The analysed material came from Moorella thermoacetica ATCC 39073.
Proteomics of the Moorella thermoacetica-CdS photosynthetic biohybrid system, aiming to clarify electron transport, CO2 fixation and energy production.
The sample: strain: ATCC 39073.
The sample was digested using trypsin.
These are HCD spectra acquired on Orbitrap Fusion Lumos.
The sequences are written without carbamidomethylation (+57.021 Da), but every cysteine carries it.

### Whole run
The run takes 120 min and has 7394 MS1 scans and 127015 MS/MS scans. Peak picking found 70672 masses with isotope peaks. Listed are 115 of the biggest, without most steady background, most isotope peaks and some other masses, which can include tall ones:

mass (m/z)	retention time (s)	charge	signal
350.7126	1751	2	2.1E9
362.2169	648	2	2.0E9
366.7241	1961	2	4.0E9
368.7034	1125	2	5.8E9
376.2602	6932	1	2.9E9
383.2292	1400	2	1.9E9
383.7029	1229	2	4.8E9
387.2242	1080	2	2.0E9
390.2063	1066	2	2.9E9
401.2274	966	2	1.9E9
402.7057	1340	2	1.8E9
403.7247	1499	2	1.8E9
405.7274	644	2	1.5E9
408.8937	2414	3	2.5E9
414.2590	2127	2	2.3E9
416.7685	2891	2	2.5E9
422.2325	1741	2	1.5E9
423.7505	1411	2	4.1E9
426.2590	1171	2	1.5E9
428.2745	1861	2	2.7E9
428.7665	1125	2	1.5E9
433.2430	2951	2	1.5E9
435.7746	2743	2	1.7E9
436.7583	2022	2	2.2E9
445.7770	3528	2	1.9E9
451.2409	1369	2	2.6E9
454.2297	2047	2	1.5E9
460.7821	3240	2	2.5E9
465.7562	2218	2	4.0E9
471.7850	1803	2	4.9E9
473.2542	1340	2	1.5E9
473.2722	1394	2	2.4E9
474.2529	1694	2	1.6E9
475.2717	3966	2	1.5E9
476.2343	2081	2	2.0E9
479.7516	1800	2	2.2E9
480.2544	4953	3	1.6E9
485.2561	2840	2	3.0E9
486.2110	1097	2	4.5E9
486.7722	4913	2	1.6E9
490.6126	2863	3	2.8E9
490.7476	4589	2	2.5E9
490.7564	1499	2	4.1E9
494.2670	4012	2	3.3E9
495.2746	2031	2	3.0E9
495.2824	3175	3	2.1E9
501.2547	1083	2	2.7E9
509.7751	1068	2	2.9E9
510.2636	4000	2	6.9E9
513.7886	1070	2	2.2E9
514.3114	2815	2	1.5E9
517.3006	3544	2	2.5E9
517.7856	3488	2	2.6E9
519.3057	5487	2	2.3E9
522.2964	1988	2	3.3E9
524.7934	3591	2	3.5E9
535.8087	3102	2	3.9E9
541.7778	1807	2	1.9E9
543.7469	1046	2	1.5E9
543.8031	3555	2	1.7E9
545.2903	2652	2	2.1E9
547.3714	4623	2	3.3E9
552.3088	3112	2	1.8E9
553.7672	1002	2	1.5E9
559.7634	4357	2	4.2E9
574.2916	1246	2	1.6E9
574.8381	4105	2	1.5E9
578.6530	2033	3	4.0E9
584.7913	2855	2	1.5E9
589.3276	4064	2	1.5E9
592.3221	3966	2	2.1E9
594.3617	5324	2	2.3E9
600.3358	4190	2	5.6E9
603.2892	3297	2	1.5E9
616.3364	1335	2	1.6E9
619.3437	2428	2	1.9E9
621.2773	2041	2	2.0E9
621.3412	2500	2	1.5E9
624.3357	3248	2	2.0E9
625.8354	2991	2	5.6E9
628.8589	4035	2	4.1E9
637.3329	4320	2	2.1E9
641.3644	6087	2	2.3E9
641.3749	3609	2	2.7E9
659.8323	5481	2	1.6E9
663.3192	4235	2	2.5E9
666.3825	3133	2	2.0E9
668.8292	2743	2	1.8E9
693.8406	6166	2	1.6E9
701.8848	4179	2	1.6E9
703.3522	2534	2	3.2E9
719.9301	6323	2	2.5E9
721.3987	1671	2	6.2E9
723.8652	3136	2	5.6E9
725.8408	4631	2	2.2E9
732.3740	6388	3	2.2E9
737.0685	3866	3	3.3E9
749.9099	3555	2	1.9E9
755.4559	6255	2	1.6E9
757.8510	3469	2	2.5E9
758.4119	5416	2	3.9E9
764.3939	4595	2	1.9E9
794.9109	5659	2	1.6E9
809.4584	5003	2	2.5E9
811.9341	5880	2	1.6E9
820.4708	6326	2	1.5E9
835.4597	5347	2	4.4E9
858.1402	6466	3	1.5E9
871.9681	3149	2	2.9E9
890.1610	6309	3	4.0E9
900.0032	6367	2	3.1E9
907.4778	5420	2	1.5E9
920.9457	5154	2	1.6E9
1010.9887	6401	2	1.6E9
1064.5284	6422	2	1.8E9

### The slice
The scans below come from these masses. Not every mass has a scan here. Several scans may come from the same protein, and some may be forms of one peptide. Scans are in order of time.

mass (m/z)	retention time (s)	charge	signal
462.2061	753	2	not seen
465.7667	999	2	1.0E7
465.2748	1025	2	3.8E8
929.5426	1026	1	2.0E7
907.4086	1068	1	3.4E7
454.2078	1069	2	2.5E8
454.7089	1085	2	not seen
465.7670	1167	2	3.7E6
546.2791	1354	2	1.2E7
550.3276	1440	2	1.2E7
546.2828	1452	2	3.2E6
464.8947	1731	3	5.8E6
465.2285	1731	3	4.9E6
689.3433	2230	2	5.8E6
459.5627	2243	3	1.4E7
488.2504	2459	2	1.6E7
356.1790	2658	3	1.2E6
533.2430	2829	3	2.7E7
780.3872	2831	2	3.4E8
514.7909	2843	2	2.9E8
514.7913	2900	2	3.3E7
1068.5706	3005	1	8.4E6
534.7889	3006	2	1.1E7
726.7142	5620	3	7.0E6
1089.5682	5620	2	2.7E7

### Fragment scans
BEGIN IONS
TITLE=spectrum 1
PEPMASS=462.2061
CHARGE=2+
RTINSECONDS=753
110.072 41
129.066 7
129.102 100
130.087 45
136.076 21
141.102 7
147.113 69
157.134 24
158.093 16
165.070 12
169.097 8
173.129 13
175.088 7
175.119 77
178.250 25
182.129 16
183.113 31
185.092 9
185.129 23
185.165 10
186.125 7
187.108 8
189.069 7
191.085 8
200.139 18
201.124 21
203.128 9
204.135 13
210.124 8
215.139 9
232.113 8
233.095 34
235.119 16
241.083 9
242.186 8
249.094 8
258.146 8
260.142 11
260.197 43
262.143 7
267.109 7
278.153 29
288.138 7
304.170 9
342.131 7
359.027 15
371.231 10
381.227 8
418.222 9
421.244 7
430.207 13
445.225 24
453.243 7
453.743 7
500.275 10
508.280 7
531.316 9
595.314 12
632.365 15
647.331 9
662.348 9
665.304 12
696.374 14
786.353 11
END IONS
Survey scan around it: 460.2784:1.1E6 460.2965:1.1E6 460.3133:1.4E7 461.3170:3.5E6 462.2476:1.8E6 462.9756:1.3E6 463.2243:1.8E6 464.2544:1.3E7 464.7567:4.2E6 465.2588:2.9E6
Assigned peaks: 147.113 y1 +K | 260.197 y2 +L | 647.331 y5 +EEE | 129.102 y1-H2O | 130.087 y1-NH3 | 242.186 y2-H2O | 371.231 y3-H2O | 500.275 y4-H2O | 342.131 b3-CH4SO | 249.094 a2 | 430.207 precursor-CH4SO++
Sequences that fit:
* M[Oxidation]EEEELK	0.98
Protein: D-3-phosphoglycerate dehydrogenase (Moth_0020, Q2RMH9)

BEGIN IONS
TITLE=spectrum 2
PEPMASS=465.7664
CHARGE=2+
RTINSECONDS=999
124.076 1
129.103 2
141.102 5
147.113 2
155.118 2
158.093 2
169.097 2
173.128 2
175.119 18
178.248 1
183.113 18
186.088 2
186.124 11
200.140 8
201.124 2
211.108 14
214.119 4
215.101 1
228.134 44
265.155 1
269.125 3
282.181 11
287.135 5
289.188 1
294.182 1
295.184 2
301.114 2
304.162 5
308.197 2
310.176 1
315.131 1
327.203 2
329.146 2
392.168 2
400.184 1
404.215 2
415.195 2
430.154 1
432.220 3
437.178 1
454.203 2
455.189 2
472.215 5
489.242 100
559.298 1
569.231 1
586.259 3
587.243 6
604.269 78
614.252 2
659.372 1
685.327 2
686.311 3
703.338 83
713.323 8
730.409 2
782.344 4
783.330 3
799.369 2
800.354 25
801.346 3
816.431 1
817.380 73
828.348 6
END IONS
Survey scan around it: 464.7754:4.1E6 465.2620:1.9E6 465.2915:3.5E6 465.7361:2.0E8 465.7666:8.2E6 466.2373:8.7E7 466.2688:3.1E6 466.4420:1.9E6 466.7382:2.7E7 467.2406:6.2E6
Assigned peaks: 147.113 y1 +K | 289.188 y3 +AA | 404.215 y4 +N[Deamidated] | 659.372 y7 +AAI | 730.409 y8 +A | 201.124 b2 +VT | 129.103 y1-H2O | 200.140 y2-H2O | 183.113 b2-H2O | 173.128 a2
Sequences that fit:
* VTAAAIN[Deamidated]AAK	0.50
Protein: D-3-phosphoglycerate dehydrogenase (Moth_0020, Q2RMH9), if the peptide is right

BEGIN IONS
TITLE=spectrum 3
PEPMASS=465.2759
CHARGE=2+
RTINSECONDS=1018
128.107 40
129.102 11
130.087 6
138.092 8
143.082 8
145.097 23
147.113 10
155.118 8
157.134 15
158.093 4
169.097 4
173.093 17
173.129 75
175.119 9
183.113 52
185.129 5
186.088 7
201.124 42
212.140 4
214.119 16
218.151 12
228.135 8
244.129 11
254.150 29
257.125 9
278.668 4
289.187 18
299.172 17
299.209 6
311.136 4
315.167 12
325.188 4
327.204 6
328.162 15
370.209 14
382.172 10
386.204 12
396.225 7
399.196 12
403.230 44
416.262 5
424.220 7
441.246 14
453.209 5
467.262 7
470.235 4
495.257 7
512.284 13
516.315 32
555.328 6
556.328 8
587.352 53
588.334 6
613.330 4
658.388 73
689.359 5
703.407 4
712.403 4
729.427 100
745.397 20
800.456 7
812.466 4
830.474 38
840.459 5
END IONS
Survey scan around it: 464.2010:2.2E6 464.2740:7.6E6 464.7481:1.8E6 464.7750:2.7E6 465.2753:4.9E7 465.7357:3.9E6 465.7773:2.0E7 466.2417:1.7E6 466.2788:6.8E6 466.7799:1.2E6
Assigned peaks: 147.113 y1 +K | 218.151 y2 +A | 289.187 y3 +A | 403.230 y4 +N | 516.315 y5 +I | 587.352 y6 +A | 658.388 y7 +A | 729.427 y8 +A | 830.474 y9 +T | 201.124 b2 +VT | 712.403 b8 | 129.102 y1-H2O | 130.087 y1-NH3 | 386.204 y4-NH3 | 812.466 y9-H2O | 183.113 b2-H2O | 254.150 b3-H2O | 325.188 b4-H2O | 396.225 b5-H2O | 173.129 a2 | 143.082 int(AA) | 145.097 int(TA-CO) | 157.134 int(AI-CO) | 158.093 int(NA-CO) | 173.093 int(TA) | 185.129 int(AI) | 186.088 int(NA) | 214.119 int(AAA) | 228.135 int(IN) | 244.129 int(TAA) | 257.125 int(NAA) | 299.172 int(AIN) | 315.167 int(TAAA) | 327.204 int(AAAI) | 370.209 int(AAIN)
Sequences that fit:
* VTAAAINAAK	0.99
Protein: D-3-phosphoglycerate dehydrogenase (Moth_0020, Q2RMH9)

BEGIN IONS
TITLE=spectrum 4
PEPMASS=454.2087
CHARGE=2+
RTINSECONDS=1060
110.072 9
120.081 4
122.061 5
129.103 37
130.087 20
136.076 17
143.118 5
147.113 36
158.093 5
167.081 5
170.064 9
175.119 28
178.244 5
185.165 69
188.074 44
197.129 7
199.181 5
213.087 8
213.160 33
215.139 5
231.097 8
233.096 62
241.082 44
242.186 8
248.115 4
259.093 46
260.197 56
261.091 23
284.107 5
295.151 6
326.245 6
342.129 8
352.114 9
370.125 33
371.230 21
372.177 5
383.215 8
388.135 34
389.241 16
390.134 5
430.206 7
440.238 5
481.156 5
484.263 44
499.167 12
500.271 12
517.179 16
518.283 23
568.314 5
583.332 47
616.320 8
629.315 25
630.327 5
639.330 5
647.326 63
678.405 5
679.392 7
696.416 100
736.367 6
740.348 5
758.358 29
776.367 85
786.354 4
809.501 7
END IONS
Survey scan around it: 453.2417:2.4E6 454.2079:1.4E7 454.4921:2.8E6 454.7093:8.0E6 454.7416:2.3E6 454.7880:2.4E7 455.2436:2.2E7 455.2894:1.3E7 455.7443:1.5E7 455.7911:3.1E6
Compared with scan 1, the neutral mass is about 15.99 Da lighter. Recurring here: that scan's y1, y2 and y5.
Assigned peaks: 147.113 y1 +K | 260.197 y2 +L | 389.241 y3 +E | 518.283 y4 +E | 647.326 y5 +E | 776.367 y6 +E | 261.091 b2 +ME | 390.134 b3 +E | 129.103 y1-H2O | 130.087 y1-NH3 | 242.186 y2-H2O | 371.230 y3-H2O | 500.271 y4-H2O | 629.315 y5-H2O | 758.358 y6-H2O | 233.096 a2 | 370.125 int(EEE-H2O) | 372.177 int(EEL) | 388.135 int(EEE) | 517.179 int(EEEE)
Sequences that fit:
* MEEEELK	0.99
Protein: D-3-phosphoglycerate dehydrogenase (Moth_0020, Q2RMH9)
Likely also present: VILVTAHR, charge 2, m/z 454.79; its peaks: 175.119 y1 | 213.160 b2 | 326.245 b3 | 383.215 y3 | 484.263 y4 | 583.332 y5 | 696.416 y6 | 809.501 y7

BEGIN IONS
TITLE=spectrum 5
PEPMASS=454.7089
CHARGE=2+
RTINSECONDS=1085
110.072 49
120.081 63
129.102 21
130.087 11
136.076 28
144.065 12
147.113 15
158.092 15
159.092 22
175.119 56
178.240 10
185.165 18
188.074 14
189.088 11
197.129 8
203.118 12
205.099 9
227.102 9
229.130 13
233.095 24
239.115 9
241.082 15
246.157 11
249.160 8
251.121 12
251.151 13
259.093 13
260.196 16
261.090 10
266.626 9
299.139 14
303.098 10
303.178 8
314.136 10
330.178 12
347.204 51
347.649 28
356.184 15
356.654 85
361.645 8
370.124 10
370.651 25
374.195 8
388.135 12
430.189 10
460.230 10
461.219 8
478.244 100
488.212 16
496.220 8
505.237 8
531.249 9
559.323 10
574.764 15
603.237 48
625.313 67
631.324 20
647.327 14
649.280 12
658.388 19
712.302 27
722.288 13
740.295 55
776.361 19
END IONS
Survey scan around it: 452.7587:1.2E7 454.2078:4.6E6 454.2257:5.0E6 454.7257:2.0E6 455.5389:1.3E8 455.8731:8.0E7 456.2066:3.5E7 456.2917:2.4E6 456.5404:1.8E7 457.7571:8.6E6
Assigned peaks: 147.113 y1 +K | 260.196 y2 +L | 647.327 y5 +EEE | 776.361 y6 +E | 261.090 b2 +ME | 129.102 y1-H2O | 130.087 y1-NH3 | 233.095 a2
Sequences that fit:
* MEEEELK as its M+1 isotope	0.55
Protein: D-3-phosphoglycerate dehydrogenase (Moth_0020, Q2RMH9), if the peptide is right

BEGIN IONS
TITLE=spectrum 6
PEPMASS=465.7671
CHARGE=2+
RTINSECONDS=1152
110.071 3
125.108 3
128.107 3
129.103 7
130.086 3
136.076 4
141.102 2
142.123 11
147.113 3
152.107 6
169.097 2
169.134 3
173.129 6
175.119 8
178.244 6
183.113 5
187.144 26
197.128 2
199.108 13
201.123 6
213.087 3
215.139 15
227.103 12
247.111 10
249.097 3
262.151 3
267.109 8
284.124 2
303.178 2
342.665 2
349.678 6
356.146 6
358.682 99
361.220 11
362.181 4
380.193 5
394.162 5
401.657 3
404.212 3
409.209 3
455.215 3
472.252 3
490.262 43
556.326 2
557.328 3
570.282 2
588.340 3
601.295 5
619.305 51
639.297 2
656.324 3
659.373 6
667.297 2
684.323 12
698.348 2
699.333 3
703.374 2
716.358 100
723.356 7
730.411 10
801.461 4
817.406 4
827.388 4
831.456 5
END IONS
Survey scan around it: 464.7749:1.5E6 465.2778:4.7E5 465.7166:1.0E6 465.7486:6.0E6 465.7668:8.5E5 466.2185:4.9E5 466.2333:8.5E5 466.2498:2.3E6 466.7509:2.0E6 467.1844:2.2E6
Against scan 3, this peptide measures about 0.98 Da heavier. The peaks in common include that scan's b2 and y1. Moved by the same mass: that scan's y4 to 404.212, y6 to 588.340, y7 to 659.373, y8 to 730.411, y9 to 831.456.
Assigned peaks: 147.113 y1 +K | 404.212 y4 +N[Deamidated]AA | 588.340 y6 +AI | 659.373 y7 +A | 730.411 y8 +A | 831.456 y9 +T | 201.123 b2 +VT | 129.103 y1-H2O | 130.086 y1-NH3 | 183.113 b2-H2O | 173.129 a2
Sequences that fit:
* VTAAAIN[Deamidated]AAK	0.85
Protein: D-3-phosphoglycerate dehydrogenase (Moth_0020, Q2RMH9)

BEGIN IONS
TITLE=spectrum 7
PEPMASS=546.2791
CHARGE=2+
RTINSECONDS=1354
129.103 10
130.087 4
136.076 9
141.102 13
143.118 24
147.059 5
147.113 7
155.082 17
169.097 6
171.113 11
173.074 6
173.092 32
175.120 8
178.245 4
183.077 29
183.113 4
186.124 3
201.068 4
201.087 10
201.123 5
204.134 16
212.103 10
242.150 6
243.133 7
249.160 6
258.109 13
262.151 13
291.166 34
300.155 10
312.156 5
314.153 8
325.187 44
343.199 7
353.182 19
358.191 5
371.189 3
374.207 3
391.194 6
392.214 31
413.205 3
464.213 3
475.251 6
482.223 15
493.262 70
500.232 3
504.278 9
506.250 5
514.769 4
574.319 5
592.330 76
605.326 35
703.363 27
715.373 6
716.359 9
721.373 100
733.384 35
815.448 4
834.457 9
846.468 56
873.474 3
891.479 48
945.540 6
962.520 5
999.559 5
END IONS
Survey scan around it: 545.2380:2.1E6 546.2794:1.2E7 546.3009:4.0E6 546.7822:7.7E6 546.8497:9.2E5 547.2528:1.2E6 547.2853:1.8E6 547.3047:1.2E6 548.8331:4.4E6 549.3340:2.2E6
Assigned peaks: 147.113 y1 +K | 204.134 y2 +G | 291.166 y3 +S | 392.214 y4 +T | 493.262 y5 +T | 592.330 y6 +V | 721.373 y7 +E | 834.457 y8 +L | 891.479 y9 +G | 962.520 y10 +A | 201.087 b2 +EA | 258.109 b3 +G | 371.189 b4 +L | 500.232 b5 +E | 129.103 y1-H2O | 130.087 y1-NH3 | 186.124 y2-H2O | 374.207 y4-H2O | 475.251 y5-H2O | 574.319 y6-H2O | 703.363 y7-H2O | 873.474 y9-H2O | 183.077 b2-H2O | 353.182 b4-H2O | 482.223 b5-H2O | 173.092 a2 | 343.199 a4 | 143.118 int(GL-CO) | 171.113 int(GL) | 183.113 int(VT-H2O) | 201.123 int(VT) | 242.150 int(AGL) | 243.133 int(LE) | 300.155 int(GLE)
Sequences that fit:
* EAGLEVTTSGK	0.90
Protein: D-3-phosphoglycerate dehydrogenase (Moth_0020, Q2RMH9)

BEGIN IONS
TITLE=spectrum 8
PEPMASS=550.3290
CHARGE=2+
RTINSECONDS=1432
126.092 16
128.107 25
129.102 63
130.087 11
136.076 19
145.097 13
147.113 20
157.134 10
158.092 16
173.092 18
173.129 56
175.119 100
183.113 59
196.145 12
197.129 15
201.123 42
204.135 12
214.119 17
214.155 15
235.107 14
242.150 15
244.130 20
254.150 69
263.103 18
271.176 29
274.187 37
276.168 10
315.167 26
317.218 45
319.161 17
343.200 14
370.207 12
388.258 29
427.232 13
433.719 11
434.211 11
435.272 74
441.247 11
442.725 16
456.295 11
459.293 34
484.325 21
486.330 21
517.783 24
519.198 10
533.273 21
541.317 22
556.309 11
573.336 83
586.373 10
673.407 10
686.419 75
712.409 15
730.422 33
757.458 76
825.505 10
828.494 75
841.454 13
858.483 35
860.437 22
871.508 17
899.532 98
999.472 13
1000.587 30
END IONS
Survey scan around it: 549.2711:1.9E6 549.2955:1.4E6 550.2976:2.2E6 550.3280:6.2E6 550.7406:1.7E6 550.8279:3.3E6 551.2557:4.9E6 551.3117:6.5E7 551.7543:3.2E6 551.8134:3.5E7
Against scan 3, this peptide measures about 170.11 Da heavier. The peaks in common include that scan's b2 and y1. Moved by the same mass: scan 3's y2 to 388.258 (y3 here), y3 to 459.293 (y4 here), y4 to 573.336 (y5 here), y5 to 686.419 (y6 here), y6 to 757.458 (y7 here).
Assigned peaks: 147.113 y1 +K | 317.218 y2 +K[Acetyl] | 388.258 y3 +A | 459.293 y4 +A | 573.336 y5 +N | 686.419 y6 +I | 757.458 y7 +A | 828.494 y8 +A | 899.532 y9 +A | 1000.587 y10 +T | 201.123 b2 +VT | 343.200 b4 +AA | 129.102 y1-H2O | 130.087 y1-NH3 | 556.309 y5-NH3 | 183.113 b2-H2O | 254.150 b3-H2O | 173.129 a2 | 541.317 precursor-H2O++ | 145.097 int(TA-CO) | 173.092 int(TA) | 214.119 int(AAA) | 214.155 int(AK[Acetyl]-CO) | 242.150 int(AK[Acetyl]) | 244.130 int(TAA) | 315.167 int(TAAA) | 370.207 int(AAIN) | 427.232 int(NAAK[Acetyl]) | 126.092 K(ac)-NH3 immonium
Sequences that fit:
* VTAAAINAAK[Acetyl]K	0.90
Protein: D-3-phosphoglycerate dehydrogenase (Moth_0020, Q2RMH9)

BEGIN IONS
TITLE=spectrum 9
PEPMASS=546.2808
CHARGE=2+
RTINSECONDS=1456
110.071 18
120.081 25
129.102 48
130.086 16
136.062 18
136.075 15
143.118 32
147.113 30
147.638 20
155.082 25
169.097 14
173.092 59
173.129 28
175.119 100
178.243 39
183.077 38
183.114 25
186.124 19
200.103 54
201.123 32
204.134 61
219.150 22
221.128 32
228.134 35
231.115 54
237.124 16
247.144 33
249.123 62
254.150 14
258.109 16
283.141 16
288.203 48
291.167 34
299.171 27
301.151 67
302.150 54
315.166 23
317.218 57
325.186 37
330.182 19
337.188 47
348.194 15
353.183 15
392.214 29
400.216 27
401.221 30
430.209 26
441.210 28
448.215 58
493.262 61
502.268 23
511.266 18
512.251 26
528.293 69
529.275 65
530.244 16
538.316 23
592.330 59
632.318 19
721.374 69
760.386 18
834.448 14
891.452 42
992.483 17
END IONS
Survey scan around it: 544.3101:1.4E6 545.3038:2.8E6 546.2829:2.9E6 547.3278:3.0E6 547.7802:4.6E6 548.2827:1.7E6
Same precursor as scan 7, but 2 min later. The peaks in common include that scan's b3, y1, y2, y3, y4, y5, y6 and y7.
Assigned peaks: 147.113 y1 +K | 204.134 y2 +G | 291.167 y3 +S | 392.214 y4 +T | 493.262 y5 +T | 592.330 y6 +V | 721.374 y7 +E | 258.109 b3 +EAG | 129.102 y1-H2O | 130.086 y1-NH3 | 186.124 y2-H2O | 183.077 b2-H2O | 353.183 b4-H2O | 173.092 a2
Sequences that fit:
* EAGLEVTTSGK	0.99
Protein: D-3-phosphoglycerate dehydrogenase (Moth_0020, Q2RMH9)

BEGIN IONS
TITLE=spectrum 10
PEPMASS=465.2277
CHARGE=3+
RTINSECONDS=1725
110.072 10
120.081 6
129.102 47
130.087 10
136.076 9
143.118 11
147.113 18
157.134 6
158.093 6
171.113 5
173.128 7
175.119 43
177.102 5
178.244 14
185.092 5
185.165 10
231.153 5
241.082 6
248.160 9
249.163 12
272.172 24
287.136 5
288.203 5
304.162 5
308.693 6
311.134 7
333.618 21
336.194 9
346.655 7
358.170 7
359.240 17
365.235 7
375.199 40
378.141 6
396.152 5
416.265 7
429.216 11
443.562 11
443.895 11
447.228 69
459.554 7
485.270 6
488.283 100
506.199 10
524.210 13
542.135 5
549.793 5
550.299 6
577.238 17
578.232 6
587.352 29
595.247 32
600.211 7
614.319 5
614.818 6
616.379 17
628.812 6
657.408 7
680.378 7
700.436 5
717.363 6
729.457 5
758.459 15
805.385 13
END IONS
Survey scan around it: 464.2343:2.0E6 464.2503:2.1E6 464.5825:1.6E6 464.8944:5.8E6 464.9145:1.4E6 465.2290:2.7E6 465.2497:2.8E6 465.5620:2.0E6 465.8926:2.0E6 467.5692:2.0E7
Assigned peaks: 175.119 y1 +R | 288.203 y2 +I | 359.240 y3 +A | 488.283 y4 +E | 616.379 y5 +K | 308.693 y5++ | 729.457 y6 +L | 365.235 y6++ | 158.093 y1-NH3 | 485.270 y8-H2O++ | 549.793 y9-H2O++ | 614.319 y10-H2O++ | 600.211 b5-CH4SO | 443.562 precursor-CH4SO+++ | 443.895 precursor-CH4SO+++ 13C | 550.299 y9-H2O++ 13C | 614.818 y10-H2O++ 13C
Sequences that fit:
* M[Oxidation]EEEELKEAIR as its M+1 isotope	0.99
Protein: D-3-phosphoglycerate dehydrogenase (Moth_0020, Q2RMH9)

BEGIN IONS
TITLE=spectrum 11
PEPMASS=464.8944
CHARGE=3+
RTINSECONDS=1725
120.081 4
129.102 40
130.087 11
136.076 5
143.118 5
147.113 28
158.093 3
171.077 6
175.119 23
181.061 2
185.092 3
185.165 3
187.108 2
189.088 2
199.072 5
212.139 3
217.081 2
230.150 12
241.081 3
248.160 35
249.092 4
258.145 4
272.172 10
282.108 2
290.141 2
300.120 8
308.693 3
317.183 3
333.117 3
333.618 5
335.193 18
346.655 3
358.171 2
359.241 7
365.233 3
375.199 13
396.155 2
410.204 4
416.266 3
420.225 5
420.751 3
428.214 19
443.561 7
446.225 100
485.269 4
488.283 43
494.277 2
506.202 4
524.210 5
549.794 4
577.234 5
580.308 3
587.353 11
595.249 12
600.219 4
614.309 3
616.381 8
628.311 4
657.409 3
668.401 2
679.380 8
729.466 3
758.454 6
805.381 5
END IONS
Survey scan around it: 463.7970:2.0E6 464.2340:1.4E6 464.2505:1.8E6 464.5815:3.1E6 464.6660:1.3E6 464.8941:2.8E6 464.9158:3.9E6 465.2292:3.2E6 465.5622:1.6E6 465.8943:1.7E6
Assigned peaks: 175.119 y1 +R | 359.241 y3 +AI | 488.283 y4 +E | 616.381 y5 +K | 308.693 y5++ | 729.466 y6 +L | 365.233 y6++ | 494.277 y8++ +EE | 158.093 y1-NH3 | 420.751 y7-H2O++ | 485.269 y8-H2O++ | 549.794 y9-H2O++ | 614.309 y10-H2O++ | 600.219 b5-CH4SO | 249.092 a2 | 443.561 precursor-CH4SO+++
Sequences that fit:
* M[Oxidation]EEEELKEAIR	0.99
Protein: D-3-phosphoglycerate dehydrogenase (Moth_0020, Q2RMH9)
Likely also present: EEHQAPLVIAER, charge 3, m/z 464.58; its peaks: 375.199 y3 | 396.155 b3 | 524.210 b4 | 587.353 y5 | 595.249 b5 | 805.381 b7

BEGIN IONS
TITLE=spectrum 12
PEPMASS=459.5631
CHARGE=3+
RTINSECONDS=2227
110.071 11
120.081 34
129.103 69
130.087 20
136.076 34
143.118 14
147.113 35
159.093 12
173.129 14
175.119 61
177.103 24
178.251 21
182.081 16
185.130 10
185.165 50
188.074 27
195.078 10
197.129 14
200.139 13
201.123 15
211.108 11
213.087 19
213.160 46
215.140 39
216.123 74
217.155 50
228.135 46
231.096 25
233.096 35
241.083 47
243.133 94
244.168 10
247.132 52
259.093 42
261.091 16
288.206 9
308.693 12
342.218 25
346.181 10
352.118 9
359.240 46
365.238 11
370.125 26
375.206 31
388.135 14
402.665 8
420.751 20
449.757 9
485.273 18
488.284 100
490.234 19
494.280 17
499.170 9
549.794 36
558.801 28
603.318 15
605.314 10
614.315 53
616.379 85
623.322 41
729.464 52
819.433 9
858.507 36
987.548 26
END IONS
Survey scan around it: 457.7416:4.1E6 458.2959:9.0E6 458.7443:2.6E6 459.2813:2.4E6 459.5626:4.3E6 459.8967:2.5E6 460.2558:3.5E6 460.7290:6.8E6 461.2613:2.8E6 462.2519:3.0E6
Against scan 11, the neutral mass is about 15.99 Da lighter. Shared peaks include scan 11's y1, y3, y4, y5, y5++, y6, y6++ and y8++.
Assigned peaks: 175.119 y1 +R | 288.206 y2 +I | 359.240 y3 +A | 488.284 y4 +E | 616.379 y5 +K | 308.693 y5++ | 729.464 y6 +L | 365.238 y6++ | 858.507 y7 +E | 987.548 y8 +E | 494.280 y8++ | 558.801 y9++ +E | 623.322 y10++ +E | 261.091 b2 +ME | 342.218 y3-NH3 | 420.751 y7-H2O++ | 485.273 y8-H2O++ | 549.794 y9-H2O++ | 614.315 y10-H2O++ | 233.096 a2 | 370.125 int(EEE-H2O) | 388.135 int(EEE)
Sequences that fit:
* MEEEELKEAIR	0.99
Protein: D-3-phosphoglycerate dehydrogenase (Moth_0020, Q2RMH9)

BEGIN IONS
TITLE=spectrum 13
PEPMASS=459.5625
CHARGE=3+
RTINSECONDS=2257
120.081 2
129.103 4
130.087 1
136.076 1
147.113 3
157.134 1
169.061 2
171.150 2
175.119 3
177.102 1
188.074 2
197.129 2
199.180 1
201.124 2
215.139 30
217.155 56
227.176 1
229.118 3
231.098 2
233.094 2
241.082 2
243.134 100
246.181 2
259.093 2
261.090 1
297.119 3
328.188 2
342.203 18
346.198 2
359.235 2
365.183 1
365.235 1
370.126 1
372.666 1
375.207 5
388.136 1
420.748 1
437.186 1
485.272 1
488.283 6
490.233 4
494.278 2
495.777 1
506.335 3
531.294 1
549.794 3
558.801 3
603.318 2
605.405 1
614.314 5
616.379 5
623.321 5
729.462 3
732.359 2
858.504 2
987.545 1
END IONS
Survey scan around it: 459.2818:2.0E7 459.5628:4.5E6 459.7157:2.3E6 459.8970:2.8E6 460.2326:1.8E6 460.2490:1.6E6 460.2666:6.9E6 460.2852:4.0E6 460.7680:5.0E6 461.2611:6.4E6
The same precursor as scan 12. The peaks in common include scan 12's y5, y6, y6++, y7, y8, y8++, y9++ and y10++.
Assigned peaks: 175.119 y1 +R | 488.283 y4 +EAI | 616.379 y5 +K | 729.462 y6 +L | 365.235 y6++ | 858.504 y7 +E | 987.545 y8 +E | 494.278 y8++ | 558.801 y9++ +E | 623.321 y10++ +E | 261.090 b2 +ME | 420.748 y7-H2O++ | 485.272 y8-H2O++ | 549.794 y9-H2O++ | 614.314 y10-H2O++ | 233.094 a2
Sequences that fit:
* MEEEELKEAIR	0.99
Protein: D-3-phosphoglycerate dehydrogenase (Moth_0020, Q2RMH9)

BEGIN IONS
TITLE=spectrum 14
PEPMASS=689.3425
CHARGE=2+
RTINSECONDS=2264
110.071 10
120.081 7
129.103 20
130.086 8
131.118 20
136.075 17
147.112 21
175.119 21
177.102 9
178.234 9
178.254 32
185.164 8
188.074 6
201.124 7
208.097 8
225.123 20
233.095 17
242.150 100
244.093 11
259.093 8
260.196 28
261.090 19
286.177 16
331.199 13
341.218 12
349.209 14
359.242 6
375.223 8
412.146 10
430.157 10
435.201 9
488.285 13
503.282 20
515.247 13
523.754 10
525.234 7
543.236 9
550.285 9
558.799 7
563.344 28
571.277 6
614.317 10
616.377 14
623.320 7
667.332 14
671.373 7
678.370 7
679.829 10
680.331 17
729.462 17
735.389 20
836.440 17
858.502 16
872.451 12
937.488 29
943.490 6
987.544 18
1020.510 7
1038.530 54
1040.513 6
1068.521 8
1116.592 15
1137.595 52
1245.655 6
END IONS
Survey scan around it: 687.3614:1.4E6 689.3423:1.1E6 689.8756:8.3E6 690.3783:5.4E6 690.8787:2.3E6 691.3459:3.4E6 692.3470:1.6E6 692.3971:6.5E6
Assigned peaks: 175.119 y1 +R | 359.242 y3 +AI | 488.285 y4 +E | 616.377 y5 +K | 729.462 y6 +L | 858.502 y7 +E | 987.544 y8 +E | 1116.592 y9 +E | 558.799 y9++ | 623.320 y10++ +E | 261.090 b2 +ME | 550.285 y9-NH3++ | 614.317 y10-H2O++ | 233.095 a2 | 679.829 precursor-H2O++ | 680.331 precursor-NH3++
Sequences that fit:
* MEEEELKEAIR as its M+1 isotope	0.99
Protein: D-3-phosphoglycerate dehydrogenase (Moth_0020, Q2RMH9)

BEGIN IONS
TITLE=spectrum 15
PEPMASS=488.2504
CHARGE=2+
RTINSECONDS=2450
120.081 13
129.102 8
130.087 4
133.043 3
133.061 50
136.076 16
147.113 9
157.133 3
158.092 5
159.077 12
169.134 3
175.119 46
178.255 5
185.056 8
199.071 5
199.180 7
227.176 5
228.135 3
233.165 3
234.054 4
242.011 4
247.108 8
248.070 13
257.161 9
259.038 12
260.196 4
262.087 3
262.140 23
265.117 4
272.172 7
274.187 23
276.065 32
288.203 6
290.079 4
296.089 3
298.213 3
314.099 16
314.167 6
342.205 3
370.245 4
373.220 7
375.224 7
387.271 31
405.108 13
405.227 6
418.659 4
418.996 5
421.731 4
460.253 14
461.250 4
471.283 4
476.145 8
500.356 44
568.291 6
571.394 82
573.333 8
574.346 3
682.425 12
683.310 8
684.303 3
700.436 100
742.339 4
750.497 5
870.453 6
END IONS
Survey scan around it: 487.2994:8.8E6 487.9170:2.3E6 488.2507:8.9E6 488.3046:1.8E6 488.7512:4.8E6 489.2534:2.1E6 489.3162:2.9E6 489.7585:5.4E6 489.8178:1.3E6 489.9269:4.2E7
Assigned peaks: 175.119 y1 +R | 274.187 y2 +V | 387.271 y3 +I | 500.356 y4 +L | 571.394 y5 +A | 700.436 y6 +E | 276.065 b2 +DC | 405.108 b3 +E | 476.145 b4 +A | 158.092 y1-NH3 | 257.161 y2-NH3 | 370.245 y3-NH3 | 682.425 y6-H2O | 342.205 y6-NH3++ | 421.731 y7-H2O++ | 684.303 b6-H2O | 248.070 a2 | 199.180 int(LI-CO) | 227.176 int(LI) | 262.087 int(CE-CO) | 290.079 int(CE) | 298.213 int(ALI) | 133.043 C(cam) immonium
Sequences that fit:
* DCEALIVR	0.99
Protein: D-3-phosphoglycerate dehydrogenase (Moth_0020, Q2RMH9)
Likely also present: LMHM[Oxidation]GGVFLSPTR, charge 3, m/z 487.92; its peaks: 373.220 y3 | 460.253 y4 | 573.333 y5 | 742.339 b7

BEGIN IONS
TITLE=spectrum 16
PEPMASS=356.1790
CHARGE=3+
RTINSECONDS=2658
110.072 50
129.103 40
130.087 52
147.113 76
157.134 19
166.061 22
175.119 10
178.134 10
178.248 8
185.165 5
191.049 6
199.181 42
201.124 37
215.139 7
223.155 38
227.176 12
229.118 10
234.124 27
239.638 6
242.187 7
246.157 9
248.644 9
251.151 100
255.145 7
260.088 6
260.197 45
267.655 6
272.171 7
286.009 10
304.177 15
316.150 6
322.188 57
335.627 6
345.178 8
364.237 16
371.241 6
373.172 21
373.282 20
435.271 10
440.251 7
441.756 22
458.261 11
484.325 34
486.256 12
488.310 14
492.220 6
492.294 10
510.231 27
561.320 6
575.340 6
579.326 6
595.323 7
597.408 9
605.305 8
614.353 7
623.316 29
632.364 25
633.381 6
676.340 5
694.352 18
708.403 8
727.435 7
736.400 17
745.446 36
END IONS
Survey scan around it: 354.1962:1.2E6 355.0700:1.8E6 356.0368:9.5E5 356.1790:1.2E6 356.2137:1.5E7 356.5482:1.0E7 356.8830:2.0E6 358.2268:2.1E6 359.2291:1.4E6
Assigned peaks: none
Sequences that fit: not identified

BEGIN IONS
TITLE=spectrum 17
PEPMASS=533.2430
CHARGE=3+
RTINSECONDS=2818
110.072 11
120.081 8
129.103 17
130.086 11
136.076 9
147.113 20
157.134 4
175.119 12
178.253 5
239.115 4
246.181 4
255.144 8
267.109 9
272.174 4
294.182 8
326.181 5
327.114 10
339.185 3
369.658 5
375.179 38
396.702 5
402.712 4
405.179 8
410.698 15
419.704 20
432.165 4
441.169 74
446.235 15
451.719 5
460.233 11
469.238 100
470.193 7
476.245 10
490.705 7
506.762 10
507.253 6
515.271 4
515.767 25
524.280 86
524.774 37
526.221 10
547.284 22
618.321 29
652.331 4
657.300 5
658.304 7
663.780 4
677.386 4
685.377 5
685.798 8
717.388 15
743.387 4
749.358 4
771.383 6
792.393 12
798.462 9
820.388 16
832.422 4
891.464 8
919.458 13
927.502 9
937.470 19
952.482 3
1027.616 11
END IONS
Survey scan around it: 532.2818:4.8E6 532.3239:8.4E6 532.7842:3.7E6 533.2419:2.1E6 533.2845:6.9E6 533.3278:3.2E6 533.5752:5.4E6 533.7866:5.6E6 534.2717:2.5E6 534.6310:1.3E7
Assigned peaks: 175.119 y1 +R | 476.245 y4 +ATE | 547.284 y5 +A | 618.321 y6 +A | 717.388 y7 +V | 832.422 y8 +D | 685.798 y13++
Sequences that fit:
* AGVGTDNIDVAAATER with a calcium ion in place of two protons (+37.947 Da); the site is not settled	0.40
Protein: D-3-phosphoglycerate dehydrogenase (Moth_0020, Q2RMH9), if the peptide is right

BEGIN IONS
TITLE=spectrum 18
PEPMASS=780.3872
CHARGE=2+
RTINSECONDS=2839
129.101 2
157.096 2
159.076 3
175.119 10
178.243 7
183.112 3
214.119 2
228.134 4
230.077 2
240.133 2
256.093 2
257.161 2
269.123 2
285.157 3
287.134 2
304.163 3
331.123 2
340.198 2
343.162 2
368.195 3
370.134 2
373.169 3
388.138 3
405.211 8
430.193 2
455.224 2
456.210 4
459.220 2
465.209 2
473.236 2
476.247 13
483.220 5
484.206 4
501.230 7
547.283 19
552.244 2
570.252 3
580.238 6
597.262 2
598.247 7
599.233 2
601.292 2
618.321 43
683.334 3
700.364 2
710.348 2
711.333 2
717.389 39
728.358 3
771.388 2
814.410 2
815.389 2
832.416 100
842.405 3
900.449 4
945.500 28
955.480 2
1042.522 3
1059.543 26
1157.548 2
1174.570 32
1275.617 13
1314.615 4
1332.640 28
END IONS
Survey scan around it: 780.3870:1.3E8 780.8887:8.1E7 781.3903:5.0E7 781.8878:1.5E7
Assigned peaks: 175.119 y1 +R | 304.163 y2 +E | 405.211 y3 +T | 476.247 y4 +A | 547.283 y5 +A | 618.321 y6 +A | 717.389 y7 +V | 832.416 y8 +D | 945.500 y9 +I | 1059.543 y10 +N | 1174.570 y11 +D | 1275.617 y12 +T | 1332.640 y13 +G | 228.134 b3 +AGV | 285.157 b4 +G | 501.230 b6 +TD | 728.358 b8 +NI | 287.134 y2-NH3 | 459.220 y4-NH3 | 601.292 y6-NH3 | 700.364 y7-NH3 | 814.410 y8-H2O | 815.389 y8-NH3 | 1042.522 y10-NH3 | 1157.548 y11-NH3 | 368.195 b5-H2O | 483.220 b6-H2O | 597.262 b7-H2O | 598.247 b7-NH3 | 710.348 b8-H2O | 711.333 b8-NH3 | 257.161 a4 | 473.236 a6 | 771.388 precursor-H2O++ | 129.101 int(GV-CO) | 157.096 int(GV) | 159.076 int(GT) | 214.119 int(GVG) | 230.077 int(DN) | 331.123 int(TDN) | 343.162 int(DNI) | 373.169 int(VGTD)
Sequences that fit:
* AGVGTDNIDVAAATER	0.99
Protein: D-3-phosphoglycerate dehydrogenase (Moth_0020, Q2RMH9)

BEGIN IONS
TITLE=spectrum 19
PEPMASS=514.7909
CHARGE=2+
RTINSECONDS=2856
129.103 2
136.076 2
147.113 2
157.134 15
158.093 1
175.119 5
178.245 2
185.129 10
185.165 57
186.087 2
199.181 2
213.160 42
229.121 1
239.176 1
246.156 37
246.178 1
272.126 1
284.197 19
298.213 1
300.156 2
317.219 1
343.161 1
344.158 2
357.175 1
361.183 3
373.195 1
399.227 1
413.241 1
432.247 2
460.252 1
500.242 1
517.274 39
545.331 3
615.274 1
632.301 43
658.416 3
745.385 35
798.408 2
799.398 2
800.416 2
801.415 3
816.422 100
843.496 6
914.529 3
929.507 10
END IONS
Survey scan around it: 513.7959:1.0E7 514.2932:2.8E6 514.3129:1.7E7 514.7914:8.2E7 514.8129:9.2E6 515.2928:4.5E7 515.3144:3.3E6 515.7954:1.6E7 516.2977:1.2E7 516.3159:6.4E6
Assigned peaks: 175.119 y1 +R | 246.156 y2 +A | 361.183 y3 +D | 460.252 y4 +V | 517.274 y5 +G | 632.301 y6 +D | 745.385 y7 +L | 373.195 y7++ | 816.422 y8 +A | 929.507 y9 +L | 213.160 b2 +VL | 284.197 b3 +A | 158.093 y1-NH3 | 344.158 y3-NH3 | 500.242 y5-NH3 | 615.274 y6-NH3 | 798.408 y8-H2O | 799.398 y8-NH3 | 185.165 a2 | 272.126 int(DGV) | 298.213 int(LAL) | 300.156 int(ALD) | 343.161 int(GVDA) | 357.175 int(ALDG) | 413.241 int(LALD)
Sequences that fit:
* VLALDGVDAR	0.99
Protein: D-3-phosphoglycerate dehydrogenase (Moth_0020, Q2RMH9)
Likely also present: LAGQIIDAVK, charge 2, m/z 514.31; its peaks: 147.113 y1 | 185.129 b2 | 317.219 y3 | 432.247 y4 | 545.331 y5 | 658.416 y6 | 843.496 y8 | 914.529 y9

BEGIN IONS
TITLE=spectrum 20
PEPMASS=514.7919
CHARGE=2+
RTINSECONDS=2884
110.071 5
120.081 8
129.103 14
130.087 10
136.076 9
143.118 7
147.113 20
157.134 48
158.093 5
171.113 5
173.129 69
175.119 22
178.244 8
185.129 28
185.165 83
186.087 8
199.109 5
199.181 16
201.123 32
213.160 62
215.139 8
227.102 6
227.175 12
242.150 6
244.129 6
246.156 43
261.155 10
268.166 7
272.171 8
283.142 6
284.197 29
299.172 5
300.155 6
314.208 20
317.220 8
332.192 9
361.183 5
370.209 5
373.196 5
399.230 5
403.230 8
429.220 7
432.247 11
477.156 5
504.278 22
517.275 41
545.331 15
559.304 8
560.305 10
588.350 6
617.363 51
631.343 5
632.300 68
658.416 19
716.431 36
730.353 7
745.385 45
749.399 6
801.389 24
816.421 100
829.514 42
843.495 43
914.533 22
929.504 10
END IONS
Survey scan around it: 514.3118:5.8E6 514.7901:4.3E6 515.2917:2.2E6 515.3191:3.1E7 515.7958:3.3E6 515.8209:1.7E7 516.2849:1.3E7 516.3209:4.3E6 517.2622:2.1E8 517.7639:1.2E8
The same precursor as scan 19 and at about the same time. Shared peaks include that scan's y2, y3, y5, y6, y7, y7++, y8 and y9.
Assigned peaks: 175.119 y1 +R | 246.156 y2 +A | 361.183 y3 +D | 517.275 y5 +GV | 632.300 y6 +D | 745.385 y7 +L | 373.196 y7++ | 816.421 y8 +A | 929.504 y9 +L | 213.160 b2 +VL | 284.197 b3 +A | 158.093 y1-NH3 | 185.165 a2 | 300.155 int(ALD)
Sequences that fit:
* VLALDGVDAR	0.99
Protein: D-3-phosphoglycerate dehydrogenase (Moth_0020, Q2RMH9)
Likely also present: LAGQIIDAVK, charge 2, m/z 514.31; its peaks: 147.113 y1 | 185.129 b2 | 242.150 b3 | 317.220 y3 | 370.209 b4 | 432.247 y4 | 545.331 y5 | 658.416 y6 | 843.495 y8 | 914.533 y9

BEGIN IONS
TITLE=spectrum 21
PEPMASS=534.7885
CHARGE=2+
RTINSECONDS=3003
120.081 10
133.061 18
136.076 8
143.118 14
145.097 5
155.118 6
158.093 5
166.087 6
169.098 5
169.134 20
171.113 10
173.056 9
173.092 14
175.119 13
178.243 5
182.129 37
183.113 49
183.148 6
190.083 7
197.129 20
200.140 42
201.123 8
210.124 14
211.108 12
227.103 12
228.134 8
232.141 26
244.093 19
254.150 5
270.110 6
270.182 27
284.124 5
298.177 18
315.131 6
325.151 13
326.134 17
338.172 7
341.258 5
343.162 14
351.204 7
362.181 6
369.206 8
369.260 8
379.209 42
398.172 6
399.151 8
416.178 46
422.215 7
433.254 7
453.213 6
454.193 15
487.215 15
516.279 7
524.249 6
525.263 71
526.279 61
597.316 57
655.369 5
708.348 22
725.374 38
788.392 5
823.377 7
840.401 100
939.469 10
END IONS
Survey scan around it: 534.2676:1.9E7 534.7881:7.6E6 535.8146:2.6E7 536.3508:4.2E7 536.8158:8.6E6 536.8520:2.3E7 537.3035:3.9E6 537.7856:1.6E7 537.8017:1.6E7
Assigned peaks: 133.061 y1 +N | 190.083 y2 +G | 416.178 y4 +PE | 487.215 y5 +A | 171.113 b2 +GI | 270.182 b3 +V | 173.056 y2-NH3 | 398.172 y4-H2O | 399.151 y4-NH3 | 143.118 a2 | 526.279 precursor-NH3++ | 284.124 int(PEG)
Sequences that fit:
* GIVVVNAPEGN	0.99
Protein: D-3-phosphoglycerate dehydrogenase (Moth_0020, Q2RMH9)

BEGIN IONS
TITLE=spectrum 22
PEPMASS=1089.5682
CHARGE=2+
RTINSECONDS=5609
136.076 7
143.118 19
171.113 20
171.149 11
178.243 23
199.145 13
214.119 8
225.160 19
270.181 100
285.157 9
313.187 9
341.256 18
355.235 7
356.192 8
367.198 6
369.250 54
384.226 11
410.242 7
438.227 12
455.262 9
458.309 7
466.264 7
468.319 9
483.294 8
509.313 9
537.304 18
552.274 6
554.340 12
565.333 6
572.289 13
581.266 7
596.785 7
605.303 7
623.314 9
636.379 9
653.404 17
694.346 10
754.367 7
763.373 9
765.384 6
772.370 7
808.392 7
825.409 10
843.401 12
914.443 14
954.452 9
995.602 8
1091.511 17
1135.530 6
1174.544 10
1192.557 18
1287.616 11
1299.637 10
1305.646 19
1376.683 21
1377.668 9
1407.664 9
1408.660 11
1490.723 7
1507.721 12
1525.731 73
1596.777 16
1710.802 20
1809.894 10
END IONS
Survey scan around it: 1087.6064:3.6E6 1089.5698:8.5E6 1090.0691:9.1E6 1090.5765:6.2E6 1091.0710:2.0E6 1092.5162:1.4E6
Compared with scan 21, this peptide measures about 1109.56 Da heavier. The peaks in common include that scan's b2 and b3. Moved by the same mass: that scan's y2 to 1299.637 (y13 here), y4 to 1525.731 (y15 here), y5 to 1596.777 (y16 here).
Assigned peaks: 572.289 y5 | 772.370 y7 +AE | 843.401 y8 +A | 914.443 y9 +A | 1299.637 y13 | 1525.731 y15 +PE | 763.373 y15++ | 1596.777 y16 +A | 1710.802 y17 +N | 1809.894 y18 +V | 171.113 b2 +GI | 270.181 b3 +V | 369.250 b4 +V | 468.319 b5 +V | 653.404 b7 +NA | 754.367 y7-H2O | 1507.721 y15-H2O | 565.333 b6-NH3 | 636.379 b7-NH3 | 143.118 a2 | 341.256 a4 | 171.149 int(VV-CO) | 199.145 int(VV) | 214.119 int(VN) | 285.157 int(VNA) | 313.187 int(VVN) | 384.226 int(VVNA)
Sequences that fit:
* GIVVVNAPEGNTIAAAEHTIAM	0.99
Protein: D-3-phosphoglycerate dehydrogenase (Moth_0020, Q2RMH9)

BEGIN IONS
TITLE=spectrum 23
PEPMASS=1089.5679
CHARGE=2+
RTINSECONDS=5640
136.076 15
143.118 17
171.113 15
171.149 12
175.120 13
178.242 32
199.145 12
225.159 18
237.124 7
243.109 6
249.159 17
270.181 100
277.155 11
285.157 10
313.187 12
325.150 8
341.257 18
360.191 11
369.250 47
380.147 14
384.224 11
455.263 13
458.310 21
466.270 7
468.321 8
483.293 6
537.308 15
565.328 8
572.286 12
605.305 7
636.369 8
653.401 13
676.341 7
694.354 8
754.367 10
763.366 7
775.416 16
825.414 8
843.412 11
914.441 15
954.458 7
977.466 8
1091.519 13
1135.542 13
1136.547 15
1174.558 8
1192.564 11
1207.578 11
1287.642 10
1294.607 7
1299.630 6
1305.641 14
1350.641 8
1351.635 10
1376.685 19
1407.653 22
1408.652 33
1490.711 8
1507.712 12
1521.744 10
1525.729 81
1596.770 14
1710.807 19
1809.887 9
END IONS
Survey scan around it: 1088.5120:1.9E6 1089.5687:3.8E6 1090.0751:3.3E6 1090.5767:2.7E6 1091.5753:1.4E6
Same precursor as scan 22. The peaks in common include scan 22's y8, y9, y13, y15, y15++, y16, y17 and y18.
Assigned peaks: 572.286 y5 | 843.412 y8 +AAE | 914.441 y9 +A | 1299.630 y13 | 1525.729 y15 +PE | 763.366 y15++ | 1596.770 y16 +A | 1710.807 y17 +N | 1809.887 y18 +V | 171.113 b2 +GI | 270.181 b3 +V | 369.250 b4 +V | 468.321 b5 +V | 653.401 b7 +NA | 754.367 y7-H2O | 1507.712 y15-H2O | 565.328 b6-NH3 | 636.369 b7-NH3 | 143.118 a2 | 341.257 a4 | 171.149 int(VV-CO) | 199.145 int(VV) | 285.157 int(VNA) | 313.187 int(VVN) | 384.224 int(VVNA)
Sequences that fit:
* GIVVVNAPEGNTIAAAEHTIAM	0.90
Protein: D-3-phosphoglycerate dehydrogenase (Moth_0020, Q2RMH9)

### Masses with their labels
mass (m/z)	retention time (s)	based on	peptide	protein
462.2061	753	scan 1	M[Oxidation]EEEELK	D-3-phosphoglycerate dehydrogenase (Q2RMH9)
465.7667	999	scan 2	VTAAAIN[Deamidated]AAK (uncertain)	D-3-phosphoglycerate dehydrogenase (Q2RMH9), if the peptide is right
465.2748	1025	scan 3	VTAAAINAAK	D-3-phosphoglycerate dehydrogenase (Q2RMH9)
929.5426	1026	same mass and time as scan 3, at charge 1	VTAAAINAAK	D-3-phosphoglycerate dehydrogenase (Q2RMH9)
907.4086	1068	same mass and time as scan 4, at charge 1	MEEEELK	D-3-phosphoglycerate dehydrogenase (Q2RMH9)
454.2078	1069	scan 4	MEEEELK	D-3-phosphoglycerate dehydrogenase (Q2RMH9)
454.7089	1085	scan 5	MEEEELK as its M+1 isotope (uncertain)	D-3-phosphoglycerate dehydrogenase (Q2RMH9), if the peptide is right
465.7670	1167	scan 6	VTAAAIN[Deamidated]AAK	D-3-phosphoglycerate dehydrogenase (Q2RMH9)
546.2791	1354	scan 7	EAGLEVTTSGK	D-3-phosphoglycerate dehydrogenase (Q2RMH9)
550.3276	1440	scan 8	VTAAAINAAK[Acetyl]K	D-3-phosphoglycerate dehydrogenase (Q2RMH9)
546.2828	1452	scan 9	EAGLEVTTSGK	D-3-phosphoglycerate dehydrogenase (Q2RMH9)
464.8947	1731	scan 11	M[Oxidation]EEEELKEAIR	D-3-phosphoglycerate dehydrogenase (Q2RMH9)
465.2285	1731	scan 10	M[Oxidation]EEEELKEAIR as its M+1 isotope	D-3-phosphoglycerate dehydrogenase (Q2RMH9)
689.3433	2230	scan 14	MEEEELKEAIR as its M+1 isotope	D-3-phosphoglycerate dehydrogenase (Q2RMH9)
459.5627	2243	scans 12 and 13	MEEEELKEAIR	D-3-phosphoglycerate dehydrogenase (Q2RMH9)
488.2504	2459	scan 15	DCEALIVR	D-3-phosphoglycerate dehydrogenase (Q2RMH9)
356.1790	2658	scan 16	unassigned	-
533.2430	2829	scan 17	AGVGTDNIDVAAATER plus a calcium ion in place of two protons (+37.947 Da), site not determined (only a guess)	D-3-phosphoglycerate dehydrogenase (Q2RMH9), if the peptide is right
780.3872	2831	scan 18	AGVGTDNIDVAAATER	D-3-phosphoglycerate dehydrogenase (Q2RMH9)
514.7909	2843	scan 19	VLALDGVDAR	D-3-phosphoglycerate dehydrogenase (Q2RMH9)
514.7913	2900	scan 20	VLALDGVDAR	D-3-phosphoglycerate dehydrogenase (Q2RMH9)
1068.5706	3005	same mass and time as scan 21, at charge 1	GIVVVNAPEGN	D-3-phosphoglycerate dehydrogenase (Q2RMH9)
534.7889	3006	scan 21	GIVVVNAPEGN	D-3-phosphoglycerate dehydrogenase (Q2RMH9)
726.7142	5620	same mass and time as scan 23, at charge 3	GIVVVNAPEGNTIAAAEHTIAM	D-3-phosphoglycerate dehydrogenase (Q2RMH9)
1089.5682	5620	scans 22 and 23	GIVVVNAPEGNTIAAAEHTIAM	D-3-phosphoglycerate dehydrogenase (Q2RMH9)

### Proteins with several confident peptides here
- Scans 1, 3, 4, 6, 7, 8, 9, 10, 11, 12, 13, 14, 15, 18, 19, 20, 21, 22 and 23: 10 peptides of D-3-phosphoglycerate dehydrogenase (Moth_0020, Q2RMH9). These scans cover residues 3-12, 19-48, 53-63 and 70-107 of its 525 residues. Scans 2, 5 and 17 may belong here too.